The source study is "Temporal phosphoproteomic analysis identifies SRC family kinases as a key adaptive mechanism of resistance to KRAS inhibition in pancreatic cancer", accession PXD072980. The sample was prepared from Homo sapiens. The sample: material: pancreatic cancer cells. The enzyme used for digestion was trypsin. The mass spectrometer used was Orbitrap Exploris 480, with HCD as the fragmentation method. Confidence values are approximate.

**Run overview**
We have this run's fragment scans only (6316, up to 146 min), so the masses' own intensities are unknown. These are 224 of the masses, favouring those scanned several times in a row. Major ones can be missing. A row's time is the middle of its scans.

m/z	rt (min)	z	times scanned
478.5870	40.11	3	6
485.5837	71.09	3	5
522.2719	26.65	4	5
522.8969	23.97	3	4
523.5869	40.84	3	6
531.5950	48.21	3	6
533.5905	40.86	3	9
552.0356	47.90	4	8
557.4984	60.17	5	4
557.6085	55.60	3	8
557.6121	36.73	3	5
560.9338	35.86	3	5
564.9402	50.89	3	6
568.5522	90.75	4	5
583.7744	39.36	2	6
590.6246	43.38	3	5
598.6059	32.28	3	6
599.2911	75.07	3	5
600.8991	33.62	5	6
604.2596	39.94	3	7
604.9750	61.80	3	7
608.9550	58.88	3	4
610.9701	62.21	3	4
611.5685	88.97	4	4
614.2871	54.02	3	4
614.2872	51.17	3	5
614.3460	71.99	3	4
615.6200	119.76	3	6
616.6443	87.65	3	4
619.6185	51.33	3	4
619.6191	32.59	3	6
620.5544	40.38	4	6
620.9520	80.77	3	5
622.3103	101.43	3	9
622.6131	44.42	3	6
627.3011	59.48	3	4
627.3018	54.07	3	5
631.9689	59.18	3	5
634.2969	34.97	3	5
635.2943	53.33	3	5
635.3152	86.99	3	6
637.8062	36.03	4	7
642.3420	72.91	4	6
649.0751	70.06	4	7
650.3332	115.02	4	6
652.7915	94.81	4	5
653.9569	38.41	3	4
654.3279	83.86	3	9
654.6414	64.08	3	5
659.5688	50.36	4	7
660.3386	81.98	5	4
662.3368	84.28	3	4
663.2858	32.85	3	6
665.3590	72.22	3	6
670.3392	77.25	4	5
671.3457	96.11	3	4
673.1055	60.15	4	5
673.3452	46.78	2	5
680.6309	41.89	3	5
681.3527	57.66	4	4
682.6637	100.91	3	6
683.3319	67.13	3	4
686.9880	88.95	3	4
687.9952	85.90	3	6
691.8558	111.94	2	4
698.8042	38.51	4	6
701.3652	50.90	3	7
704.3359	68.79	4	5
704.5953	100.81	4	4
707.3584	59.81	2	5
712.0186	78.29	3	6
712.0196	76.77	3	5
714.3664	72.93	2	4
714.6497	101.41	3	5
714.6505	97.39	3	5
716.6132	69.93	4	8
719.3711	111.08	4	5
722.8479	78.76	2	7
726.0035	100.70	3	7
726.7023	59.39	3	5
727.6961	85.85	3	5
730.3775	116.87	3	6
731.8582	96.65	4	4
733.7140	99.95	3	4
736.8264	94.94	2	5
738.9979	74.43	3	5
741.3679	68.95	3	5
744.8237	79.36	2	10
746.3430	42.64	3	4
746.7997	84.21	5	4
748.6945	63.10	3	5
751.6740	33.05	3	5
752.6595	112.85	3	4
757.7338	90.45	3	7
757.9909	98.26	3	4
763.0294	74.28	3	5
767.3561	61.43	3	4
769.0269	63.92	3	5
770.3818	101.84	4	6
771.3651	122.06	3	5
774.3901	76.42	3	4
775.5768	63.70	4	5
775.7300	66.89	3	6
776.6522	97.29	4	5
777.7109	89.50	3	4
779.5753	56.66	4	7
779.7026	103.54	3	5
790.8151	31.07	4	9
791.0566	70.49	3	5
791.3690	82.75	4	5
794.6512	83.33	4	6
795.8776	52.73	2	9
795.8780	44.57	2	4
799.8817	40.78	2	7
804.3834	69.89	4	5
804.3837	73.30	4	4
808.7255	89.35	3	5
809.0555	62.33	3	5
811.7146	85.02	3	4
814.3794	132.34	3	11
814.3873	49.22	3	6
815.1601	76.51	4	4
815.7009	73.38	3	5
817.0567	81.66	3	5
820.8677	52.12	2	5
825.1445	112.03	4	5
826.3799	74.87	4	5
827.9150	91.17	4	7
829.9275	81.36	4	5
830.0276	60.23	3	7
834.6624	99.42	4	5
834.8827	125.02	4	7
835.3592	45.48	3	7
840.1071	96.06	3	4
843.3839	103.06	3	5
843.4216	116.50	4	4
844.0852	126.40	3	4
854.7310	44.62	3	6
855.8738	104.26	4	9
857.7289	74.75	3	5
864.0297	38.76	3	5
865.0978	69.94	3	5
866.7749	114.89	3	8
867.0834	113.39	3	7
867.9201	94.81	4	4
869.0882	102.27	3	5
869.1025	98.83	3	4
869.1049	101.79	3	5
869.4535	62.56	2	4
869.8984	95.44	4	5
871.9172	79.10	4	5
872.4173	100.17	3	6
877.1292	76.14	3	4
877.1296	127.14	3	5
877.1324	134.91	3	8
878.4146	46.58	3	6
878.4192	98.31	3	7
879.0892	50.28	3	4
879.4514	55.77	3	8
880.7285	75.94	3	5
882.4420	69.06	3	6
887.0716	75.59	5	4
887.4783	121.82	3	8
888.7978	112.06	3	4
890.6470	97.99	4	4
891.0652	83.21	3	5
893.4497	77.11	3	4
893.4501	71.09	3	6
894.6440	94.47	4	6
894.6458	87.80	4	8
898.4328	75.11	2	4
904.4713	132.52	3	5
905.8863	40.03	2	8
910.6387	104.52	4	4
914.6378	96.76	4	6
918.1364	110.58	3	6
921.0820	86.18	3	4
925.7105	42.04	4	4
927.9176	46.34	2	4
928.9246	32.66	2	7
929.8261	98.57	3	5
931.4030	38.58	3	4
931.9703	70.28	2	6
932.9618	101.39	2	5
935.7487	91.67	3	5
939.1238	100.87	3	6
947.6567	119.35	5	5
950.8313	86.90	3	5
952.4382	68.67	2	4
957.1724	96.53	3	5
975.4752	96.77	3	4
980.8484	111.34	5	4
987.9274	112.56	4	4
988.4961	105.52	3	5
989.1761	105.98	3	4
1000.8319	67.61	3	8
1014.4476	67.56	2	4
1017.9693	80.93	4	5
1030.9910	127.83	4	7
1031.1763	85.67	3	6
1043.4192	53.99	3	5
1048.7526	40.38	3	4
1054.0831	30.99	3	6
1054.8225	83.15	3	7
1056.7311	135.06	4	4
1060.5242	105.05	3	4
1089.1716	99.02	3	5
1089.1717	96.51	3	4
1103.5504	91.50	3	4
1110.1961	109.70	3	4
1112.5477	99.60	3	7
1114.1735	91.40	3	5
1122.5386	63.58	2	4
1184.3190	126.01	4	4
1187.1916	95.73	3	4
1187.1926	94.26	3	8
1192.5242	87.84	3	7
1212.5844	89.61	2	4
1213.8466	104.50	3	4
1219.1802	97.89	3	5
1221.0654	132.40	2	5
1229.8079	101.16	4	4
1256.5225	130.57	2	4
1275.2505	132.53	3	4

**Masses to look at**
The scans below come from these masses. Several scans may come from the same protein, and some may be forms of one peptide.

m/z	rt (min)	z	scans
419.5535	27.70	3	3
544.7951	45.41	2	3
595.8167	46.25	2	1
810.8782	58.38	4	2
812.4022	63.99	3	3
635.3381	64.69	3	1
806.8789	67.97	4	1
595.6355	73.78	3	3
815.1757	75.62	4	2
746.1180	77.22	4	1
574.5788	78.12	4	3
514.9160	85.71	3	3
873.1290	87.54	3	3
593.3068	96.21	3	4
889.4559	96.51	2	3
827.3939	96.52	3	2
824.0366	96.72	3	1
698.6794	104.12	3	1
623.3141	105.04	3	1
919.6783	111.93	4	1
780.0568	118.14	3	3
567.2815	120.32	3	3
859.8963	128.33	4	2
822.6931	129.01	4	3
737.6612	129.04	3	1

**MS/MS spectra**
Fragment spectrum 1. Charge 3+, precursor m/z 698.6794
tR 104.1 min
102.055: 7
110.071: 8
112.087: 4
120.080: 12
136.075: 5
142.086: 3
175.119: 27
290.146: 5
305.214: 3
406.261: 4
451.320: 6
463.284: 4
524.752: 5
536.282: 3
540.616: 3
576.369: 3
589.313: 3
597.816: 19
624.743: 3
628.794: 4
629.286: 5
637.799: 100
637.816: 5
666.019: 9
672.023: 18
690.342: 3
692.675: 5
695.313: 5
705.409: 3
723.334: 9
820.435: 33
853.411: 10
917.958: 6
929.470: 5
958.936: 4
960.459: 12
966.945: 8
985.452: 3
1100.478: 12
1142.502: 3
Interpretation: [+304.2071]-TGLEDPERY[+79.9663]LFVDR [confident, 99%]
Source protein: Myosin-10 (MYH10, P35580)
Interpreted peaks: 175.12 = y(1), 290.15 = y(2), 536.28 = y(4), 524.75 = y(7) 2+, 637.80 = y(9) 2+, 695.31 = y(10) 2+, 406.26 = b(1), 463.28 = b(2), 576.37 = b(3), 705.41 = b(4), 820.44 = b(5), 723.33 = b(9) 2+, 853.41 = b(11) 2+, 960.46 = b(13) 2+, 628.79 = y(9)-H2O 2+, 629.29 = y(9)-NH3 2+, 666.02 = precursor-H3PO4 3+, 692.68 = precursor-H2O 3+, 102.06 = imm(E), 112.09 = imm(R-NH3), 120.08 = imm(F), 136.08 = imm(Y), 305.21 = tag ion

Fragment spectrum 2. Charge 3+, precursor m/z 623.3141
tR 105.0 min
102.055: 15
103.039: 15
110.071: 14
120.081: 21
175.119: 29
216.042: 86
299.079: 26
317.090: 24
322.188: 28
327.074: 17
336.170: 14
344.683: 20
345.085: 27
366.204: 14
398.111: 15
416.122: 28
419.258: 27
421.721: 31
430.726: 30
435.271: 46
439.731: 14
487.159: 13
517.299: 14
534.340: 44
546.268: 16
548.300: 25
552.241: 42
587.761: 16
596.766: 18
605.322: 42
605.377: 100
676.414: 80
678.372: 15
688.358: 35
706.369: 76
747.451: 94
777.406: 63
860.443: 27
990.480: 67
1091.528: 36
Interpretation: [+304.2071]-NEGTATY[+79.9663]AAAVLFR [confident, 99%]
Source protein: Junction plakoglobin (JUP, P14923)
Interpreted peaks: 175.12 = y(1), 322.19 = y(2), 435.27 = y(3), 534.34 = y(4), 605.38 = y(5), 676.41 = y(6), 747.45 = y(7), 990.48 = y(8), 1091.53 = y(9), 546.27 = y(9) 2+, 419.26 = b(1), 548.30 = b(2), 605.32 = b(3), 706.37 = b(4), 777.41 = b(5), 688.36 = b(4)-H2O, 860.44 = b(6)-H2O, 678.37 = a(4), 317.09 = TY[+79.9663]-CO internal, 327.07 = TY[+79.9663]-H2O internal, 345.09 = TY[+79.9663] internal, 398.11 = ATY[+79.9663]-H2O internal, 416.12 = ATY[+79.9663] internal, 487.16 = ATY[+79.9663]A internal, 102.06 = imm(E), 120.08 = imm(F), 216.04 = imm(Y(ph))

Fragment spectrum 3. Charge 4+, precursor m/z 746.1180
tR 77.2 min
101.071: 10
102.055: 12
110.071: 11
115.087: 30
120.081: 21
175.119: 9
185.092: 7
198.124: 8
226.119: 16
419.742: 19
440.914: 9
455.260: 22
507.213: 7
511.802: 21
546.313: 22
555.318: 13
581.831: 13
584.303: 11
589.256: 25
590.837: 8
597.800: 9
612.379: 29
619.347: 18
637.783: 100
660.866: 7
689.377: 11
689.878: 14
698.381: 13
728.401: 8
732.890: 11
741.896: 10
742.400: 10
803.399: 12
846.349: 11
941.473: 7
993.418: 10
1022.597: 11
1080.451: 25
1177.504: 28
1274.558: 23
Interpretation: [+304.2071]-LGHPEALSAGTGSPQPPSFTY[+79.9663]AQQR [confident, 99%]
Source protein: Zyxin (ZYX, Q15942)
Interpreted peaks: 175.12 = y(1), 846.35 = y(6), 993.42 = y(7), 1080.45 = y(8), 1177.50 = y(9), 589.26 = y(9) 2+, 1274.56 = y(10), 637.78 = y(10) 2+, 612.38 = b(3), 419.74 = b(5) 2+, 455.26 = b(6) 2+, 1022.60 = b(7), 511.80 = b(7) 2+, 555.32 = b(8) 2+, 590.84 = b(9) 2+, 619.35 = b(10) 2+, 698.38 = b(12) 2+, 741.90 = b(13) 2+, 546.31 = b(8)-H2O 2+, 581.83 = b(9)-H2O 2+, 660.87 = b(11)-H2O 2+, 689.38 = b(12)-H2O 2+, 732.89 = b(13)-H2O 2+, 185.09 = SP internal, 198.12 = PQ-CO internal, 226.12 = PQ internal, 101.07 = imm(Q), 102.06 = imm(E), 110.07 = imm(H), 120.08 = imm(F), 689.88 = b(12)-H2O 2+ M+1, 742.40 = b(13) 2+ M+1

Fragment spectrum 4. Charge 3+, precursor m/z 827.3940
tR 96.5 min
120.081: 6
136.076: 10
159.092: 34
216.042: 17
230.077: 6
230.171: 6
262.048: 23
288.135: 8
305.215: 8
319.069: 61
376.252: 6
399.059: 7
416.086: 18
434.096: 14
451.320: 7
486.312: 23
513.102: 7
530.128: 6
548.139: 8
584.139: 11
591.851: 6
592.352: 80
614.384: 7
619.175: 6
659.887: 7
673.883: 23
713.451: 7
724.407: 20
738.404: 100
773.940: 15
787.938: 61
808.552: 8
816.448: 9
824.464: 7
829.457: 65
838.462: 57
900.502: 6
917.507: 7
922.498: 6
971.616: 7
Interpretation: [+304.2071]-AK[+304.2071]YPDYEVTWANDGY[+79.9663] [confident, 99%]
Source protein: 14 kDa phosphohistidine phosphatase (PHPT1, Q9NRX4)
Interpreted peaks: 262.05 = y(1), 319.07 = y(2), 434.10 = y(3), 548.14 = y(4), 619.18 = y(5), 376.25 = b(1), 808.55 = b(2), 971.62 = b(3), 486.31 = b(3) 2+, 592.35 = b(5) 2+, 673.88 = b(6) 2+, 738.40 = b(7) 2+, 787.94 = b(8) 2+, 838.46 = b(9) 2+, 416.09 = y(3)-H2O, 530.13 = y(4)-H2O, 829.46 = b(9)-H2O 2+, 922.50 = b(10)-H2O 2+, 230.08 = ND internal, 288.14 = TW internal, 136.08 = imm(Y), 159.09 = imm(W), 216.04 = imm(Y(ph)), 305.22 = tag ion

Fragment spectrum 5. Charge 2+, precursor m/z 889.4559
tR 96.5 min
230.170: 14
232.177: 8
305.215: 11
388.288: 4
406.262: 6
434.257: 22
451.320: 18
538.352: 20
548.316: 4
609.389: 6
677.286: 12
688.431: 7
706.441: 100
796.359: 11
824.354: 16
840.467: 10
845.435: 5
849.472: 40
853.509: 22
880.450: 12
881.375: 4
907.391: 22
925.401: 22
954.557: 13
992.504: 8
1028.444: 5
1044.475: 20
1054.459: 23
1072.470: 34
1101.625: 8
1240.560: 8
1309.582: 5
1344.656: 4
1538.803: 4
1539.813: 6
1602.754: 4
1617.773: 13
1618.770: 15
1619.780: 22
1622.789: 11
Interpretation: [+304.2071]-EY[+79.9663]FTFPASK[+304.2071] [confident, 99%]
Source protein: Afadin (AFDN, P55196)
Interpreted peaks: 451.32 = y(1), 538.35 = y(2), 609.39 = y(3), 706.44 = y(4), 853.51 = y(5), 954.56 = y(6), 1101.63 = y(7), 1344.66 = y(8), 434.26 = b(1), 677.29 = b(2), 824.35 = b(3), 925.40 = b(4), 1072.47 = b(5), 1240.56 = b(7), 688.43 = y(4)-H2O, 907.39 = b(4)-H2O, 1054.46 = b(5)-H2O, 1309.58 = b(8)-H2O, 406.26 = a(1), 796.36 = a(3), 1044.48 = a(5), 840.47 = precursor-H3PO4 2+, 880.45 = precursor-H2O 2+, 305.22 = tag ion

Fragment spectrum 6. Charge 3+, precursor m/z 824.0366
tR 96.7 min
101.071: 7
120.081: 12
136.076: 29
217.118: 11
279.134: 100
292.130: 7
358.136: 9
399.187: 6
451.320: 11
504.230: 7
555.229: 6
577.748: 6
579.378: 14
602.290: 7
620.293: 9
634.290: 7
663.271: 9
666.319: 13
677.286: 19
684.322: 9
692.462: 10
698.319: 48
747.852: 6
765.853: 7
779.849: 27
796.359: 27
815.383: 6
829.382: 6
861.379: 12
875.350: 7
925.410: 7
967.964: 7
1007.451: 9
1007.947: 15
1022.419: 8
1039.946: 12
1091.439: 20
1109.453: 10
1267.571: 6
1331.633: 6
Interpretation: [+304.2071]-SRTY[+79.9663]DM[+15.9949]IQYYQNDIPY [confident, 99%]
Source protein: Phosphatidylinositol 4-kinase alpha (PI4KA, P42356)
Interpreted peaks: 279.13 = y(2), 1007.45 = b(5), 504.23 = b(5) 2+, 577.75 = b(6) 2+, 1267.57 = b(7), 634.29 = b(7) 2+, 698.32 = b(8) 2+, 779.85 = b(9) 2+, 861.38 = b(10) 2+, 925.41 = b(11) 2+, 1039.95 = b(13) 2+, 1331.63 = b(8)-CH4SO, 292.13 = QY internal, 358.14 = QND internal, 101.07 = imm(Q), 136.08 = imm(Y)

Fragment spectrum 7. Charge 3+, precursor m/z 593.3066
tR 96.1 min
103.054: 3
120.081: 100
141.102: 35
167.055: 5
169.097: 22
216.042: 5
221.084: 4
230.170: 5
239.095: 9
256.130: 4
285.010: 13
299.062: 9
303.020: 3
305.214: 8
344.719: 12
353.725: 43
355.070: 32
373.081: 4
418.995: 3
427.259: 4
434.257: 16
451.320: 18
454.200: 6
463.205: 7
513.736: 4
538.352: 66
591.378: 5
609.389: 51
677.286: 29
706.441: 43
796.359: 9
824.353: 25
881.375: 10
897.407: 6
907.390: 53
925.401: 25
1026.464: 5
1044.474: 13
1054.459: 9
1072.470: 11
Same neutral mass as scan 5, at another charge and at about the same time. The peaks in common include scan 5's b(2), b(3), b(4), b(5), y(1), y(2), y(3) and y(4).
Interpretation: [+304.2071]-EY[+79.9663]FTFPASK[+304.2071] [confident, 99%]
Source protein: Afadin (AFDN, P55196)
Interpreted peaks: 451.32 = y(1), 538.35 = y(2), 609.39 = y(3), 706.44 = y(4), 353.73 = y(4) 2+, 427.26 = y(5) 2+, 434.26 = b(1), 677.29 = b(2), 824.35 = b(3), 925.40 = b(4), 1072.47 = b(5), 591.38 = y(3)-H2O, 344.72 = y(4)-H2O 2+, 907.39 = b(4)-H2O, 1054.46 = b(5)-H2O, 796.36 = a(3), 897.41 = a(4), 1044.47 = a(5), 141.10 = PA-CO internal, 169.10 = PA internal, 256.13 = PAS internal, 120.08 = imm(F), 216.04 = imm(Y(ph)), 305.21 = tag ion

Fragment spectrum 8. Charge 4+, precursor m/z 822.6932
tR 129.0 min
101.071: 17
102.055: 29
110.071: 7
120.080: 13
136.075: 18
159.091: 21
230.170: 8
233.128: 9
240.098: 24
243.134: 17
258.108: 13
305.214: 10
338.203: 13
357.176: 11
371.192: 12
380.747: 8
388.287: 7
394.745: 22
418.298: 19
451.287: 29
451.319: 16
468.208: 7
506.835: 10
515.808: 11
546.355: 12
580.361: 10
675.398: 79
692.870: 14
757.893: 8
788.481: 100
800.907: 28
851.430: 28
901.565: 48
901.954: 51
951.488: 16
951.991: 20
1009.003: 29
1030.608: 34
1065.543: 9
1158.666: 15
Interpretation: [+304.2071]-IQEIIEQLDVTTSEY[+79.9663]EK[+304.2071]EK[+304.2071] [confident, 99%]
Source protein: 60 kDa heat shock protein, mitochondrial (HSPD1, P10809)
Interpreted peaks: 451.32 = y(1), 580.36 = y(2), 506.84 = y(3) 2+, 692.87 = y(5) 2+, 800.91 = y(7) 2+, 851.43 = y(8) 2+, 901.95 = y(9) 2+, 951.49 = y(10) 2+, 1009.00 = y(11) 2+, 1065.54 = y(12) 2+, 418.30 = b(1), 546.36 = b(2), 675.40 = b(3), 788.48 = b(4), 901.57 = b(5), 1030.61 = b(6), 1158.67 = b(7), 240.10 = QE-H2O internal, 243.13 = EI internal, 258.11 = QE internal, 357.18 = QLD internal, 371.19 = QEI internal, 101.07 = imm(Q), 102.06 = imm(E), 136.08 = imm(Y), 305.21 = tag ion, 951.99 = y(10) 2+ M+1

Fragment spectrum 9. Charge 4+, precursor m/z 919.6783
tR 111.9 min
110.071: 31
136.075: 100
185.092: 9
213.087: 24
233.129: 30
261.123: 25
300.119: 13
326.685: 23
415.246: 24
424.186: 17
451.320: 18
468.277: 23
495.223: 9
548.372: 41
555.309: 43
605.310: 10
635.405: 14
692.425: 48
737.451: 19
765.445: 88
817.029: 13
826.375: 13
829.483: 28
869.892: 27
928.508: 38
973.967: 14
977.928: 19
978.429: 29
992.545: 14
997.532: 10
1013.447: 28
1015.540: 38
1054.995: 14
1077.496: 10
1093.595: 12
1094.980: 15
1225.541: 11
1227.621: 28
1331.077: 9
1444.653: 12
Interpretation: [+304.2071]-YSPIYSPDPYYASESEY[+79.9663]WTYHGSPK[+304.2071] [confident, 99%]
Source protein: Isoform 2 of Actin-binding LIM protein 3 (ABLIM3, O94929-2) (or a close relative)
Interpreted peaks: 451.32 = y(1), 548.37 = y(2), 635.41 = y(3), 692.43 = y(4), 829.48 = y(5), 415.25 = y(5) 2+, 992.55 = y(6), 1093.60 = y(7), 826.38 = y(10) 2+, 869.89 = y(11) 2+, 977.93 = y(13) 2+, 1013.45 = y(14) 2+, 1094.98 = y(15) 2+, 817.03 = y(17) 3+, 1331.08 = y(19) 2+, 468.28 = b(1), 555.31 = b(2), 765.45 = b(4), 928.51 = b(5), 1015.54 = b(6), 1227.62 = b(8), 997.53 = b(6)-H2O, 737.45 = a(4), 185.09 = SP internal, 213.09 = PD internal, 233.13 = PY-CO internal, 261.12 = PY internal, 300.12 = SPD internal, 424.19 = PYY internal, 495.22 = PYYA internal, 110.07 = imm(H), 136.08 = imm(Y), 978.43 = y(13) 2+ M+1

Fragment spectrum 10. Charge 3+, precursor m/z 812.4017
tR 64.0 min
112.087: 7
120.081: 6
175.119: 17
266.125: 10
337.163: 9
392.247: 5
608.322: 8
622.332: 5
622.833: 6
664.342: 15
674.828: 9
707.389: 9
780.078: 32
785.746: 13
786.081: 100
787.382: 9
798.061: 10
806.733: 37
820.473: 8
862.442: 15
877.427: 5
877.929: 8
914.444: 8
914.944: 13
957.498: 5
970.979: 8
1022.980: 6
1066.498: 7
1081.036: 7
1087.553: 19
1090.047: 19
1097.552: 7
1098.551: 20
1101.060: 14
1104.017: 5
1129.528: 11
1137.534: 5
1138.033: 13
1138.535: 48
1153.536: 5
Interpretation: [+304.2071]-SSEVLY[+79.9663]ERPQPTPAFSSR [confident, 99%]
Source protein: Coiled-coil domain-containing protein 120 (CCDC120, Q96HB5)
Interpreted peaks: 175.12 = y(1), 664.34 = y(6), 862.44 = y(8), 1087.55 = y(10), 622.33 = y(11) 2+, 914.44 = y(15) 2+, 392.25 = b(1), 608.32 = b(3), 707.39 = b(4), 820.47 = b(5), 674.83 = b(8) 2+, 787.38 = b(10) 2+, 877.43 = b(12)-H2O 2+, 806.73 = precursor-NH3 3+, 112.09 = imm(R-NH3), 120.08 = imm(F), 622.83 = y(11) 2+ M+1, 877.93 = b(12)-H2O 2+ M+1, 914.94 = y(15) 2+ M+1

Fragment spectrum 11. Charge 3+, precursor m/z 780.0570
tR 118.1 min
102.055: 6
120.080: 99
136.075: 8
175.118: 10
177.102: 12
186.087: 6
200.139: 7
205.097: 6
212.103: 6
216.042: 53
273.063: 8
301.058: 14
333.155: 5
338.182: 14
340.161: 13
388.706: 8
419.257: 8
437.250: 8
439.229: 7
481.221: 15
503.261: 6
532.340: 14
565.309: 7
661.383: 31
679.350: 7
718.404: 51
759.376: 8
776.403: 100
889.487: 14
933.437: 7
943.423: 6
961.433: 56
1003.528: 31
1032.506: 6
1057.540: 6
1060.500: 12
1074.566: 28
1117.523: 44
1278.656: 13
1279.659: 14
Interpretation: [+304.2071]-NLEGY[+79.9663]VGFANLPNQVYR [confident, 99%]
Source protein: Septin-7 (SEPTIN7, Q16181)
Interpreted peaks: 175.12 = y(1), 338.18 = y(2), 437.25 = y(3), 565.31 = y(4), 679.35 = y(5), 776.40 = y(6), 388.71 = y(6) 2+, 889.49 = y(7), 1003.53 = y(8), 1074.57 = y(9), 1278.66 = y(11), 419.26 = b(1), 532.34 = b(2), 661.38 = b(3), 718.40 = b(4), 961.43 = b(5), 1060.50 = b(6), 1117.52 = b(7), 759.38 = y(6)-NH3, 1057.54 = y(9)-NH3, 943.42 = b(5)-H2O, 933.44 = a(5), 1032.51 = a(6), 177.10 = GF-CO internal, 186.09 = AN internal, 205.10 = GF internal, 212.10 = PN internal, 273.06 = GY[+79.9663]-CO internal, 301.06 = GY[+79.9663] internal, 333.16 = FAN internal, 340.16 = PNQ internal, 439.23 = NLPN internal, 102.06 = imm(E), 120.08 = imm(F), 136.08 = imm(Y), 216.04 = imm(Y(ph)), 1279.66 = y(11) M+1

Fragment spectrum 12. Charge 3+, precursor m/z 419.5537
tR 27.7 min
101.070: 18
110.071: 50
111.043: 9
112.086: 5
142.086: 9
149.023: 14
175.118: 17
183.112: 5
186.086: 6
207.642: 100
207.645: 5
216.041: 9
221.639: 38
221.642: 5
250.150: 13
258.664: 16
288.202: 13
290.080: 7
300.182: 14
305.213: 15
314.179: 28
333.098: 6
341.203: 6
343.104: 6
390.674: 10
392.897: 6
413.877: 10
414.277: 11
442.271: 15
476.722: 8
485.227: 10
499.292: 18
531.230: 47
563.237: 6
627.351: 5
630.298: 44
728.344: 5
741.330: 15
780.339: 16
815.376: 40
Interpretation: [+304.2071]-HGQVY[+79.9663]LR [confident, 99%]
Source protein: Ras association domain-containing protein 1 (RASSF1, Q9NS23)
Interpreted peaks: 175.12 = y(1), 288.20 = y(2), 531.23 = y(3), 630.30 = y(4), 815.38 = y(6), 442.27 = b(1), 221.64 = b(1) 2+, 499.29 = b(2), 250.15 = b(2) 2+, 627.35 = b(3), 314.18 = b(3) 2+, 485.23 = b(5) 2+, 741.33 = y(5)-NH3, 414.28 = a(1), 413.88 = precursor-NH3 3+, 186.09 = GQ internal, 343.10 = VY[+79.9663] internal, 101.07 = imm(Q), 110.07 = imm(H), 112.09 = imm(R-NH3), 216.04 = imm(Y(ph)), 305.21 = tag ion

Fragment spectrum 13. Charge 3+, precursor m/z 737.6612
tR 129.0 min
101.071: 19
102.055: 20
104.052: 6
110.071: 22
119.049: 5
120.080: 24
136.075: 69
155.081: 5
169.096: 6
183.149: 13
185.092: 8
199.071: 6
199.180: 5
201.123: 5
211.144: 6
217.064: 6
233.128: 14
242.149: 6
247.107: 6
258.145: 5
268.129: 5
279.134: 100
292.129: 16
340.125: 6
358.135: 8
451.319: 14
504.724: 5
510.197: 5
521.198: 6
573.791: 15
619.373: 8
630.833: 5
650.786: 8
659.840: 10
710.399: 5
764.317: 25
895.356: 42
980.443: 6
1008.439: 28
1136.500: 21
Interpretation: [+304.2071]-TY[+79.9663]DMIQYYQNDIPY [probable, 90%]
Source protein: Phosphatidylinositol 4-kinase alpha (PI4KA, P42356)
Interpreted peaks: 279.13 = y(2), 764.32 = b(3), 895.36 = b(4), 1008.44 = b(5), 1136.50 = b(6), 980.44 = a(5), 183.15 = IP-CO internal, 211.14 = IP internal, 242.15 = IQ internal, 292.13 = QY internal, 358.14 = QND internal, 521.20 = YQND internal, 101.07 = imm(Q), 104.05 = imm(M), 136.08 = imm(Y)

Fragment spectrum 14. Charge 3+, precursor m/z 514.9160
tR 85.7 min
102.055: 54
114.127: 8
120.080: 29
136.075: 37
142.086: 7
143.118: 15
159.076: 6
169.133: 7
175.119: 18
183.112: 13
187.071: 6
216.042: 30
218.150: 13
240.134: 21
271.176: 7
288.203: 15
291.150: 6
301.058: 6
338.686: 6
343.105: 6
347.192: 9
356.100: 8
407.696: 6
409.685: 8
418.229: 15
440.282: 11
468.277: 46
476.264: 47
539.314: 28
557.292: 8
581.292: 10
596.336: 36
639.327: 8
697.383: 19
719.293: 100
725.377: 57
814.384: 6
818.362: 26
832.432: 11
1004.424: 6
Interpretation: [+304.2071]-YAGEVY[+79.9663]GMIR [confident, 99%]
Source protein: Phosphatidylinositol 4-kinase alpha (PI4KA, P42356)
Interpreted peaks: 175.12 = y(1), 288.20 = y(2), 476.26 = y(4), 719.29 = y(5), 818.36 = y(6), 409.69 = y(6) 2+, 1004.42 = y(8), 468.28 = b(1), 539.31 = b(2), 596.34 = b(3), 725.38 = b(4), 271.18 = y(2)-NH3, 440.28 = a(1), 697.38 = a(4), 159.08 = GE-CO internal, 187.07 = GE internal, 301.06 = Y[+79.9663]G internal, 343.11 = VY[+79.9663] internal, 102.06 = imm(E), 136.08 = imm(Y), 216.04 = imm(Y(ph))

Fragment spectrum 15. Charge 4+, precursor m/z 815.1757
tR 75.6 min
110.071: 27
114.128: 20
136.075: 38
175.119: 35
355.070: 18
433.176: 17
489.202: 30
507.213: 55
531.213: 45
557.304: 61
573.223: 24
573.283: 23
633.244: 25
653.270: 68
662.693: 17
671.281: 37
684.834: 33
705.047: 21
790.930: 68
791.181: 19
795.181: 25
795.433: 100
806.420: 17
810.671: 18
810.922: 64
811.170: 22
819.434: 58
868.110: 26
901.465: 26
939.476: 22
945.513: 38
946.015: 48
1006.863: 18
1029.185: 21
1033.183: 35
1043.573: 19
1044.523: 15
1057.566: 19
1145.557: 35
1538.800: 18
Interpretation: [+304.2071]-HSPY[+79.9663]RTLEPVRPPVVPNDYVPSPTR [likely, 65%]; [+304.2071]-HS[+79.9663]PYRTLEPVRPPVVPNDYVPSPTR [unlikely, 25%]
Positional isomers that this scan does not fully resolve.
Source protein: Abl interactor 2 (ABI2, Q9NYB9)
Interpreted peaks (first sequence): 175.12 = y(1), 557.30 = y(5), 819.43 = y(7), 1145.56 = y(10), 573.28 = y(10) 2+, 945.51 = y(17) 2+, 939.48 = y(24) 3+, 684.83 = b(8) 2+, 705.05 = b(15) 3+, 868.11 = b(19) 3+, 1057.57 = y(19)-H2O 2+, 810.67 = precursor-H2O 4+, 810.92 = precursor-NH3 4+, 110.07 = imm(H), 136.08 = imm(Y), 811.17 = precursor-NH3 4+ M+1, 946.02 = y(17) 2+ M+1

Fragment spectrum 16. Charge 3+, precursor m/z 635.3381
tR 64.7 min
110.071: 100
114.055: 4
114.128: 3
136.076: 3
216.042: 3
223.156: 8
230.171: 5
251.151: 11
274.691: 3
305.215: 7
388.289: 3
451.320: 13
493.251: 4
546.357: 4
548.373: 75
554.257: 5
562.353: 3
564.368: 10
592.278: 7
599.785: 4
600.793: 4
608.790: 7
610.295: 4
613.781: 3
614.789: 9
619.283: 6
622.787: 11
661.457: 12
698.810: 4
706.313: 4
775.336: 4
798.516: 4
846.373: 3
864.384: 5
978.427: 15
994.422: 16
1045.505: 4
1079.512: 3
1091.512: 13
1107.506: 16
Interpretation: no reliable match

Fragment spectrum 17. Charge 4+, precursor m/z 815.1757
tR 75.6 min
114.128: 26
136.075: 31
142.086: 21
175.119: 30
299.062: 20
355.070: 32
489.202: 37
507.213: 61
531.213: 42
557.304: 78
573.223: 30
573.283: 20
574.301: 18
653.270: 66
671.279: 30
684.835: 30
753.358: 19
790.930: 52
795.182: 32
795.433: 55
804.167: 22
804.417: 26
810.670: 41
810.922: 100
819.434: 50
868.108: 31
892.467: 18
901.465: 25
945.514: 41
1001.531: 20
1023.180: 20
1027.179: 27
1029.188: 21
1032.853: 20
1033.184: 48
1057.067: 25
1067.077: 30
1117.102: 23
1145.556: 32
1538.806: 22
Interpretation: [+304.2071]-HSPY[+79.9663]RTLEPVRPPVVPNDYVPSPTR [likely, 70%]; [+304.2071]-HS[+79.9663]PYRTLEPVRPPVVPNDYVPSPTR [unlikely, 20%]
Positional isomers that this scan does not fully resolve.
Source protein: Abl interactor 2 (ABI2, Q9NYB9)
Interpreted peaks (first sequence): 175.12 = y(1), 557.30 = y(5), 819.43 = y(7), 1145.56 = y(10), 573.28 = y(10) 2+, 945.51 = y(17) 2+, 1117.10 = y(20) 2+, 684.84 = b(8) 2+, 574.30 = b(11) 3+, 1057.07 = b(15) 2+, 868.11 = b(19) 3+, 1001.53 = y(18)-NH3 2+, 810.67 = precursor-H2O 4+, 810.92 = precursor-NH3 4+, 136.08 = imm(Y)

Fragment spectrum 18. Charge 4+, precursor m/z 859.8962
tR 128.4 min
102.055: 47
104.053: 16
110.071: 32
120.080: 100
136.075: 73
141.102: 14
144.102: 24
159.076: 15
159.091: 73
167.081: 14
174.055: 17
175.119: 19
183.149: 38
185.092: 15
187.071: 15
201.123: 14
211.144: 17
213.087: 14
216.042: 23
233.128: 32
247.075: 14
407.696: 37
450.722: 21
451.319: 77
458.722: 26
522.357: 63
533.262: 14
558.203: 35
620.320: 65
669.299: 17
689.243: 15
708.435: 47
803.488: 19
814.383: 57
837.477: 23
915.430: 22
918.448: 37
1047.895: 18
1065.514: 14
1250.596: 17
Interpretation: [+304.2071]-EADPSNFANFSAY[+79.9663]PSEEDMIEWAK[+304.2071] [probable, 85%]
Source protein: Epidermal growth factor receptor substrate 15 (EPS15, P42566)
Interpreted peaks: 451.32 = y(1), 522.36 = y(2), 708.44 = y(3), 837.48 = y(4), 620.32 = b(3), 918.45 = b(6), 1065.51 = b(7), 1250.60 = b(9), 159.08 = SA internal, 167.08 = PS-H2O internal, 185.09 = PS internal, 187.07 = AD internal, 213.09 = DP internal, 247.08 = DM internal, 558.20 = PSEED internal, 689.24 = PSEEDM internal, 102.06 = imm(E), 104.05 = imm(M), 120.08 = imm(F), 136.08 = imm(Y), 159.09 = imm(W), 216.04 = imm(Y(ph))

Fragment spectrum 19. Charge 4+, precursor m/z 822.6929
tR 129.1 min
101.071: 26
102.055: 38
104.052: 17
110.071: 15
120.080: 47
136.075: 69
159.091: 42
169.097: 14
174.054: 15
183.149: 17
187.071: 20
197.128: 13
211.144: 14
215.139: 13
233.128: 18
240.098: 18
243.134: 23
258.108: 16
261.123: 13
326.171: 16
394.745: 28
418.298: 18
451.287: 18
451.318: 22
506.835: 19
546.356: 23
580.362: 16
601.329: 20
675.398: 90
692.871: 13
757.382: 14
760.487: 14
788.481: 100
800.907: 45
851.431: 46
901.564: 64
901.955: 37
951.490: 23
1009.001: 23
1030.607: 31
Same precursor as scan 8 and at about the same time. Recurring here: that scan's y(2), y(3) 2+, y(5) 2+, y(7) 2+, y(8) 2+, y(9) 2+, y(10) 2+ and y(11) 2+.
Interpretation: [+304.2071]-IQEIIEQLDVTTSEY[+79.9663]EK[+304.2071]EK[+304.2071] [confident, 99%]
Source protein: 60 kDa heat shock protein, mitochondrial (HSPD1, P10809)
Interpreted peaks: 451.32 = y(1), 580.36 = y(2), 506.84 = y(3) 2+, 692.87 = y(5) 2+, 800.91 = y(7) 2+, 851.43 = y(8) 2+, 901.96 = y(9) 2+, 951.49 = y(10) 2+, 1009.00 = y(11) 2+, 418.30 = b(1), 546.36 = b(2), 675.40 = b(3), 788.48 = b(4), 901.56 = b(5), 1030.61 = b(6), 760.49 = a(4), 215.14 = EI-CO internal, 240.10 = QE-H2O internal, 243.13 = EI internal, 258.11 = QE internal, 101.07 = imm(Q), 102.06 = imm(E), 136.08 = imm(Y)

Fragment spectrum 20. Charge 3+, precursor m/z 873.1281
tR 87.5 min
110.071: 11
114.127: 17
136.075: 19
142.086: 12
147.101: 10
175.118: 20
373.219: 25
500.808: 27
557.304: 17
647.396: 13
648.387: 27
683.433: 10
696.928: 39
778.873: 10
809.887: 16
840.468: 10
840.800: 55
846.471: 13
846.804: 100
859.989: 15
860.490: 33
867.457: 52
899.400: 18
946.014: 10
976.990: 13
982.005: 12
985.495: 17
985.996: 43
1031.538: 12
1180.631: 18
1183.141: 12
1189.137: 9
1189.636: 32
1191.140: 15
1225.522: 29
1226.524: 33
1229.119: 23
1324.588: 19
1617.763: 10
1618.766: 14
Interpretation: [+304.2071]-TLEPVRPPVVPNDY[+79.9663]VPSPTR [probable, 90%]
Source protein: Abl interactor 2 (ABI2, Q9NYB9)
Interpreted peaks: 175.12 = y(1), 373.22 = y(3), 557.30 = y(5), 899.40 = y(7), 1225.52 = y(10), 1324.59 = y(11), 1617.76 = y(14), 985.50 = y(17) 2+, 648.39 = b(3), 500.81 = b(6) 2+, 647.40 = b(9) 2+, 696.93 = b(10) 2+, 859.99 = b(13) 2+, 976.99 = y(17)-NH3 2+, 840.47 = precursor-H3PO4 3+, 867.46 = precursor-NH3 3+, 136.08 = imm(Y), 1226.52 = y(10) M+1, 1618.77 = y(14) M+1

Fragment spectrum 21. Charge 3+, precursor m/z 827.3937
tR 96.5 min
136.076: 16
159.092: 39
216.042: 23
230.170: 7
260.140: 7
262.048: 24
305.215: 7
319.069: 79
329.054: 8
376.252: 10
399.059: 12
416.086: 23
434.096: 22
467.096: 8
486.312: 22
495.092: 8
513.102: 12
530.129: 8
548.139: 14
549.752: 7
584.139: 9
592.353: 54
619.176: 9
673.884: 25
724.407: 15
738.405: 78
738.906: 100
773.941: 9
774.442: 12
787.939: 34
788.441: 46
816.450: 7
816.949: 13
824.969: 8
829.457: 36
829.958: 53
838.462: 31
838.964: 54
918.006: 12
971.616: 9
Same precursor as scan 4 and at about the same time. Recurring here: scan 4's b(7) 2+, b(8) 2+, b(9) 2+, y(1), y(2), y(3), y(4) and y(5).
Interpretation: [+304.2071]-AK[+304.2071]YPDYEVTWANDGY[+79.9663] [confident, 99%]
Source protein: 14 kDa phosphohistidine phosphatase (PHPT1, Q9NRX4)
Interpreted peaks: 262.05 = y(1), 319.07 = y(2), 434.10 = y(3), 548.14 = y(4), 619.18 = y(5), 376.25 = b(1), 971.62 = b(3), 486.31 = b(3) 2+, 592.35 = b(5) 2+, 673.88 = b(6) 2+, 738.41 = b(7) 2+, 787.94 = b(8) 2+, 838.46 = b(9) 2+, 416.09 = y(3)-H2O, 530.13 = y(4)-H2O, 829.46 = b(9)-H2O 2+, 136.08 = imm(Y), 159.09 = imm(W), 216.04 = imm(Y(ph)), 305.22 = tag ion, 738.91 = b(7) 2+ M+1, 788.44 = b(8) 2+ M+1, 829.96 = b(9)-H2O 2+ M+1, 838.96 = b(9) 2+ M+1

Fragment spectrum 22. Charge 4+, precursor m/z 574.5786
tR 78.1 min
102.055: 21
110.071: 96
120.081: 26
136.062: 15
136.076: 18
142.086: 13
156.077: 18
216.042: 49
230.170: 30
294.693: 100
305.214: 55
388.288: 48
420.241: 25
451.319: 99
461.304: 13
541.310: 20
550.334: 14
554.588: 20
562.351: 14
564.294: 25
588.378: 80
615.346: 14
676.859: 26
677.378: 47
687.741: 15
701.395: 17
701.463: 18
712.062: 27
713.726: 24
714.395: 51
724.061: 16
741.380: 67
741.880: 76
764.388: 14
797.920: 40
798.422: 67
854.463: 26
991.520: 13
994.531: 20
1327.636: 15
Interpretation: [+304.2071]-DSGLY[+79.9663]K[+304.2071]ELLHK[+304.2071] [confident, 99%]
Source protein: Sodium-dependent phosphate transporter 1 (SLC20A1, Q8WUM9)
Interpreted peaks: 451.32 = y(1), 588.38 = y(2), 294.69 = y(2) 2+, 701.46 = y(3), 420.24 = b(1), 564.29 = b(3), 677.38 = b(4), 676.86 = b(6) 2+, 741.38 = b(7) 2+, 797.92 = b(8) 2+, 854.46 = b(9) 2+, 562.35 = K[+304.2071]E internal, 102.06 = imm(E), 110.07 = imm(H), 136.08 = imm(Y), 216.04 = imm(Y(ph)), 305.21 = tag ion, 741.88 = b(7) 2+ M+1, 798.42 = b(8) 2+ M+1

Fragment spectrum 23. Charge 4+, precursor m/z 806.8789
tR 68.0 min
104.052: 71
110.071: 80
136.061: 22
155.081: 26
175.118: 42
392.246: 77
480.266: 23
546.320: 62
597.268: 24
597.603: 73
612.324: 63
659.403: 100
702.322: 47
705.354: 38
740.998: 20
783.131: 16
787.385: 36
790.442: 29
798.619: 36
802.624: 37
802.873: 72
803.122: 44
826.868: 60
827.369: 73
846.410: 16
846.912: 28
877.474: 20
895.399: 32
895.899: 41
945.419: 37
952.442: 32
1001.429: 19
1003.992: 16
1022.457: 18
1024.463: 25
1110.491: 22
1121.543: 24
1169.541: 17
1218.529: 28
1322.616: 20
Interpretation: [+304.2071]-SPGLMSEDSNLHY[+79.9663]ADIQVC[+57.0215]SRPHAR [confident, 99%]
Source protein: Uncharacterized protein C11orf52 (C11orf52, Q96A22)
Interpreted peaks: 175.12 = y(1), 480.27 = y(4), 612.32 = y(10) 2+, 705.35 = y(12) 2+, 826.87 = y(13) 2+, 895.40 = y(14) 2+, 597.27 = y(14) 3+, 392.25 = b(1), 546.32 = b(3), 659.40 = b(4), 790.44 = b(5), 877.47 = b(6), 1121.54 = b(8), 1322.62 = b(10), 1001.43 = b(15) 2+, 802.62 = precursor-NH3 4+, 155.08 = PG internal, 104.05 = imm(M), 110.07 = imm(H), 802.87 = precursor-NH3 4+ M+1, 803.12 = precursor-NH3 4+ M+2, 827.37 = y(13) 2+ M+1, 895.90 = y(14) 2+ M+1

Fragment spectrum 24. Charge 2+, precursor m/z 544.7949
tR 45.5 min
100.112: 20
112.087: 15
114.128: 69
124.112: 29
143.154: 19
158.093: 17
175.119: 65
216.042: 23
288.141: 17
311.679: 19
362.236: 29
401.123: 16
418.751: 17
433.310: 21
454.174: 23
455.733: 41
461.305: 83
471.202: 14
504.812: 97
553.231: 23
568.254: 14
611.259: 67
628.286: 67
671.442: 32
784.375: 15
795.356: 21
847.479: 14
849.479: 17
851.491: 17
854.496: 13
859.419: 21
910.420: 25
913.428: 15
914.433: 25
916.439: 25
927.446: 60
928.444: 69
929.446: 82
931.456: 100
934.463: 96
Interpretation: none found

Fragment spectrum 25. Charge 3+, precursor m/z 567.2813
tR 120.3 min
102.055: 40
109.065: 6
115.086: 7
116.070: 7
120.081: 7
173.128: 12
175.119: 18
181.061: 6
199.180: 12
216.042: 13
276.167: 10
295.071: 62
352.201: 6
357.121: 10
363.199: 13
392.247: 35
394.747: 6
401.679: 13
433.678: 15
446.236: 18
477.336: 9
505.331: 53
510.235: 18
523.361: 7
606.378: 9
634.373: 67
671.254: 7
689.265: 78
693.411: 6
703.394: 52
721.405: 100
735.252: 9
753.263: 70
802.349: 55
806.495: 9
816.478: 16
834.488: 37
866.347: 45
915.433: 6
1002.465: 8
Interpretation: [+304.2071]-SLESLIY[+79.9663]M[+15.9949]STR [confident, 99%]
Source protein: Sciellin (SCEL, O95171)
Interpreted peaks: 175.12 = y(1), 276.17 = y(2), 363.20 = y(3), 510.24 = y(4), 753.26 = y(5), 866.35 = y(6), 433.68 = y(6) 2+, 392.25 = b(1), 505.33 = b(2), 634.37 = b(3), 721.41 = b(4), 834.49 = b(5), 446.24 = y(4)-CH4SO, 689.27 = y(5)-CH4SO, 735.25 = y(5)-H2O, 802.35 = y(6)-CH4SO, 401.68 = y(6)-CH4SO 2+, 915.43 = y(7)-CH4SO, 1002.47 = y(8)-CH4SO, 703.39 = b(4)-H2O, 816.48 = b(5)-H2O, 477.34 = a(2), 606.38 = a(3), 693.41 = a(4), 806.50 = a(5), 357.12 = IY[+79.9663] internal, 102.06 = imm(E), 216.04 = imm(Y(ph))

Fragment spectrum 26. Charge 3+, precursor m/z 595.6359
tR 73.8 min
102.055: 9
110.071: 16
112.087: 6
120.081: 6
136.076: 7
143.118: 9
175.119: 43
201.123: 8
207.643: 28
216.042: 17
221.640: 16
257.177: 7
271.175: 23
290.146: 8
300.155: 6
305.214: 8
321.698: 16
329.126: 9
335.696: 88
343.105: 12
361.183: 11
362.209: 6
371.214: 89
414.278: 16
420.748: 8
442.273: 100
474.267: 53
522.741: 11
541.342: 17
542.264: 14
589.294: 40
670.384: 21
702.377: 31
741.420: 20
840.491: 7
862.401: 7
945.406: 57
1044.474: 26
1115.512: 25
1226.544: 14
Interpretation: [+304.2071]-HVEAVY[+79.9663]IDIADR [confident, 99%]
Source protein: Phosphatidylinositol transfer protein alpha isoform (PITPNA, Q00169)
Interpreted peaks: 175.12 = y(1), 290.15 = y(2), 361.18 = y(3), 474.27 = y(4), 589.29 = y(5), 702.38 = y(6), 945.41 = y(7), 1044.47 = y(8), 522.74 = y(8) 2+, 1115.51 = y(9), 442.27 = b(1), 221.64 = b(1) 2+, 541.34 = b(2), 271.18 = b(2) 2+, 670.38 = b(3), 335.70 = b(3) 2+, 741.42 = b(4), 371.21 = b(4) 2+, 840.49 = b(5), 420.75 = b(5) 2+, 542.26 = b(6) 2+, 1226.54 = y(10)-H2O, 362.21 = b(4)-H2O 2+, 414.28 = a(1), 300.16 = VEA internal, 343.11 = VY[+79.9663] internal, 102.06 = imm(E), 110.07 = imm(H), 112.09 = imm(R-NH3), 136.08 = imm(Y), 216.04 = imm(Y(ph)), 305.21 = tag ion

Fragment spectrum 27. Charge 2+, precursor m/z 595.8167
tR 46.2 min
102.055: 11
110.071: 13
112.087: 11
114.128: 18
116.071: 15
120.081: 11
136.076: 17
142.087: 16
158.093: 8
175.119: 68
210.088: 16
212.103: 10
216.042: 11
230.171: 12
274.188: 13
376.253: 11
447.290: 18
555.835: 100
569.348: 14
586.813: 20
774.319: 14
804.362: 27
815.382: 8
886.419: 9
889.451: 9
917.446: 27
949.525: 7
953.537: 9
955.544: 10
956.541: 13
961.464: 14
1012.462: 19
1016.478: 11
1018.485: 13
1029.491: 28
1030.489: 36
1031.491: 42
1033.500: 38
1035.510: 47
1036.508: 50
Interpretation: [+304.2071]-AAY[+79.9663]NLVR [confident, 99%]
Source protein: Coactosin-like protein (COTL1, Q14019)
Interpreted peaks: 175.12 = y(1), 274.19 = y(2), 815.38 = y(6), 376.25 = b(1), 447.29 = b(2), 804.36 = b(4), 917.45 = b(5), 158.09 = y(1)-NH3, 889.45 = a(5), 586.81 = precursor-H2O 2+, 112.09 = imm(R-NH3), 136.08 = imm(Y), 216.04 = imm(Y(ph))

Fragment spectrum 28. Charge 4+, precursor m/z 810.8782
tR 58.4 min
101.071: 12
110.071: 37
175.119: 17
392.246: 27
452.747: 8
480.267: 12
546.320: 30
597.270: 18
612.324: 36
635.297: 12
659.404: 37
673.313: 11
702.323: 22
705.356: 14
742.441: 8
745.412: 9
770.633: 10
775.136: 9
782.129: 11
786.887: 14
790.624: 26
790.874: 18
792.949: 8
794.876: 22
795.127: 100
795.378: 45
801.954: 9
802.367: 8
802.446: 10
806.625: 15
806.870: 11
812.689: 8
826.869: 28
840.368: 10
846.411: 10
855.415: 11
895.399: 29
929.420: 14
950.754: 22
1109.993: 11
Compared with scan 23, the neutral mass is about 16.00 Da heavier. Recurring here: scan 23's b(4), y(1), y(4), y(10) 2+, y(12) 2+, y(13) 2+, y(14) 2+ and y(14) 3+.
Interpretation: [+304.2071]-SPGLM[+15.9949]SEDSNLHY[+79.9663]ADIQVC[+57.0215]SRPHAR [probable, 85%]
Source protein: Uncharacterized protein C11orf52 (C11orf52, Q96A22)
Interpreted peaks: 175.12 = y(1), 480.27 = y(4), 612.32 = y(10) 2+, 705.36 = y(12) 2+, 826.87 = y(13) 2+, 895.40 = y(14) 2+, 597.27 = y(14) 3+, 1109.99 = y(18) 2+, 392.25 = b(1), 546.32 = b(3), 659.40 = b(4), 794.88 = b(12) 2+, 742.44 = b(5)-CH4SO, 806.63 = precursor-NH3 4+, 101.07 = imm(Q), 110.07 = imm(H), 806.87 = precursor-NH3 4+ M+1

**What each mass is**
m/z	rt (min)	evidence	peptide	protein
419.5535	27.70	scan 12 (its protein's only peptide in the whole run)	[+304.2071]-HGQVY[+79.9663]LR	RASSF1 (rests on one peptide)
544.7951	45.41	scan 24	unlabelled	-
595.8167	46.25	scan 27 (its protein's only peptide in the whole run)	[+304.2071]-AAY[+79.9663]NLVR	COTL1 (rests on one peptide)
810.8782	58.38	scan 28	[+304.2071]-SPGLM[+15.9949]SEDSNLHY[+79.9663]ADIQVC[+57.0215]SRPHAR	C11orf52
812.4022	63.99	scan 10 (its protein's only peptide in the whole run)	[+304.2071]-SSEVLY[+79.9663]ERPQPTPAFSSR	CCDC120 (rests on one peptide)
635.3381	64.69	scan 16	unlabelled	-
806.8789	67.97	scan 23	[+304.2071]-SPGLMSEDSNLHY[+79.9663]ADIQVC[+57.0215]SRPHAR	C11orf52
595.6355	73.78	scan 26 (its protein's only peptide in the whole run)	[+304.2071]-HVEAVY[+79.9663]IDIADR	PITPNA (rests on one peptide)
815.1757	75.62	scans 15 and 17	[+304.2071]-HSPY[+79.9663]RTLEPVRPPVVPNDYVPSPTR (site uncertain)	ABI2
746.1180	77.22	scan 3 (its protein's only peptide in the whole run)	[+304.2071]-LGHPEALSAGTGSPQPPSFTY[+79.9663]AQQR	ZYX (rests on one peptide)
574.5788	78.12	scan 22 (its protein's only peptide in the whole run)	[+304.2071]-DSGLY[+79.9663]K[+304.2071]ELLHK[+304.2071]	SLC20A1 (rests on one peptide)
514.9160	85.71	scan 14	[+304.2071]-YAGEVY[+79.9663]GMIR	PI4KA
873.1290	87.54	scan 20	[+304.2071]-TLEPVRPPVVPNDY[+79.9663]VPSPTR	ABI2
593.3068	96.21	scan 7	[+304.2071]-EY[+79.9663]FTFPASK[+304.2071]	AFDN
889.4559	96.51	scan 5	[+304.2071]-EY[+79.9663]FTFPASK[+304.2071]	AFDN
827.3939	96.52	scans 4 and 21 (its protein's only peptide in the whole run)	[+304.2071]-AK[+304.2071]YPDYEVTWANDGY[+79.9663]	PHPT1 (rests on one peptide)
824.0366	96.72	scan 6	[+304.2071]-SRTY[+79.9663]DM[+15.9949]IQYYQNDIPY	PI4KA
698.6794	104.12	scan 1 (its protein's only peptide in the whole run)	[+304.2071]-TGLEDPERY[+79.9663]LFVDR	MYH10 (rests on one peptide)
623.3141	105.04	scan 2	[+304.2071]-NEGTATY[+79.9663]AAAVLFR	JUP
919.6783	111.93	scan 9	[+304.2071]-YSPIYSPDPYYASESEY[+79.9663]WTYHGSPK[+304.2071]	ABLIM3 (or a close relative)
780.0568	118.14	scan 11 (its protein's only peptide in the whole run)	[+304.2071]-NLEGY[+79.9663]VGFANLPNQVYR	SEPTIN7 (rests on one peptide)
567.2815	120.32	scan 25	[+304.2071]-SLESLIY[+79.9663]M[+15.9949]STR	SCEL
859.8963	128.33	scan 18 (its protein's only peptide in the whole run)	[+304.2071]-EADPSNFANFSAY[+79.9663]PSEEDMIEWAK[+304.2071]	EPS15 (rests on one peptide)
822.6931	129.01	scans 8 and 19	[+304.2071]-IQEIIEQLDVTTSEY[+79.9663]EK[+304.2071]EK[+304.2071]	HSPD1
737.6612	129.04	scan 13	[+304.2071]-TY[+79.9663]DMIQYYQNDIPY	PI4KA

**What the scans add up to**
- Scans 6, 13 and 14: 3 peptides of Phosphatidylinositol 4-kinase alpha (PI4KA, P42356). These scans cover residues 1149-1158 and 2087-2102 of its 2102 residues.
- Scans 15, 17 and 20: 2 peptides of Abl interactor 2 (ABI2, Q9NYB9). These scans cover residues 195-219 of its 513 residues.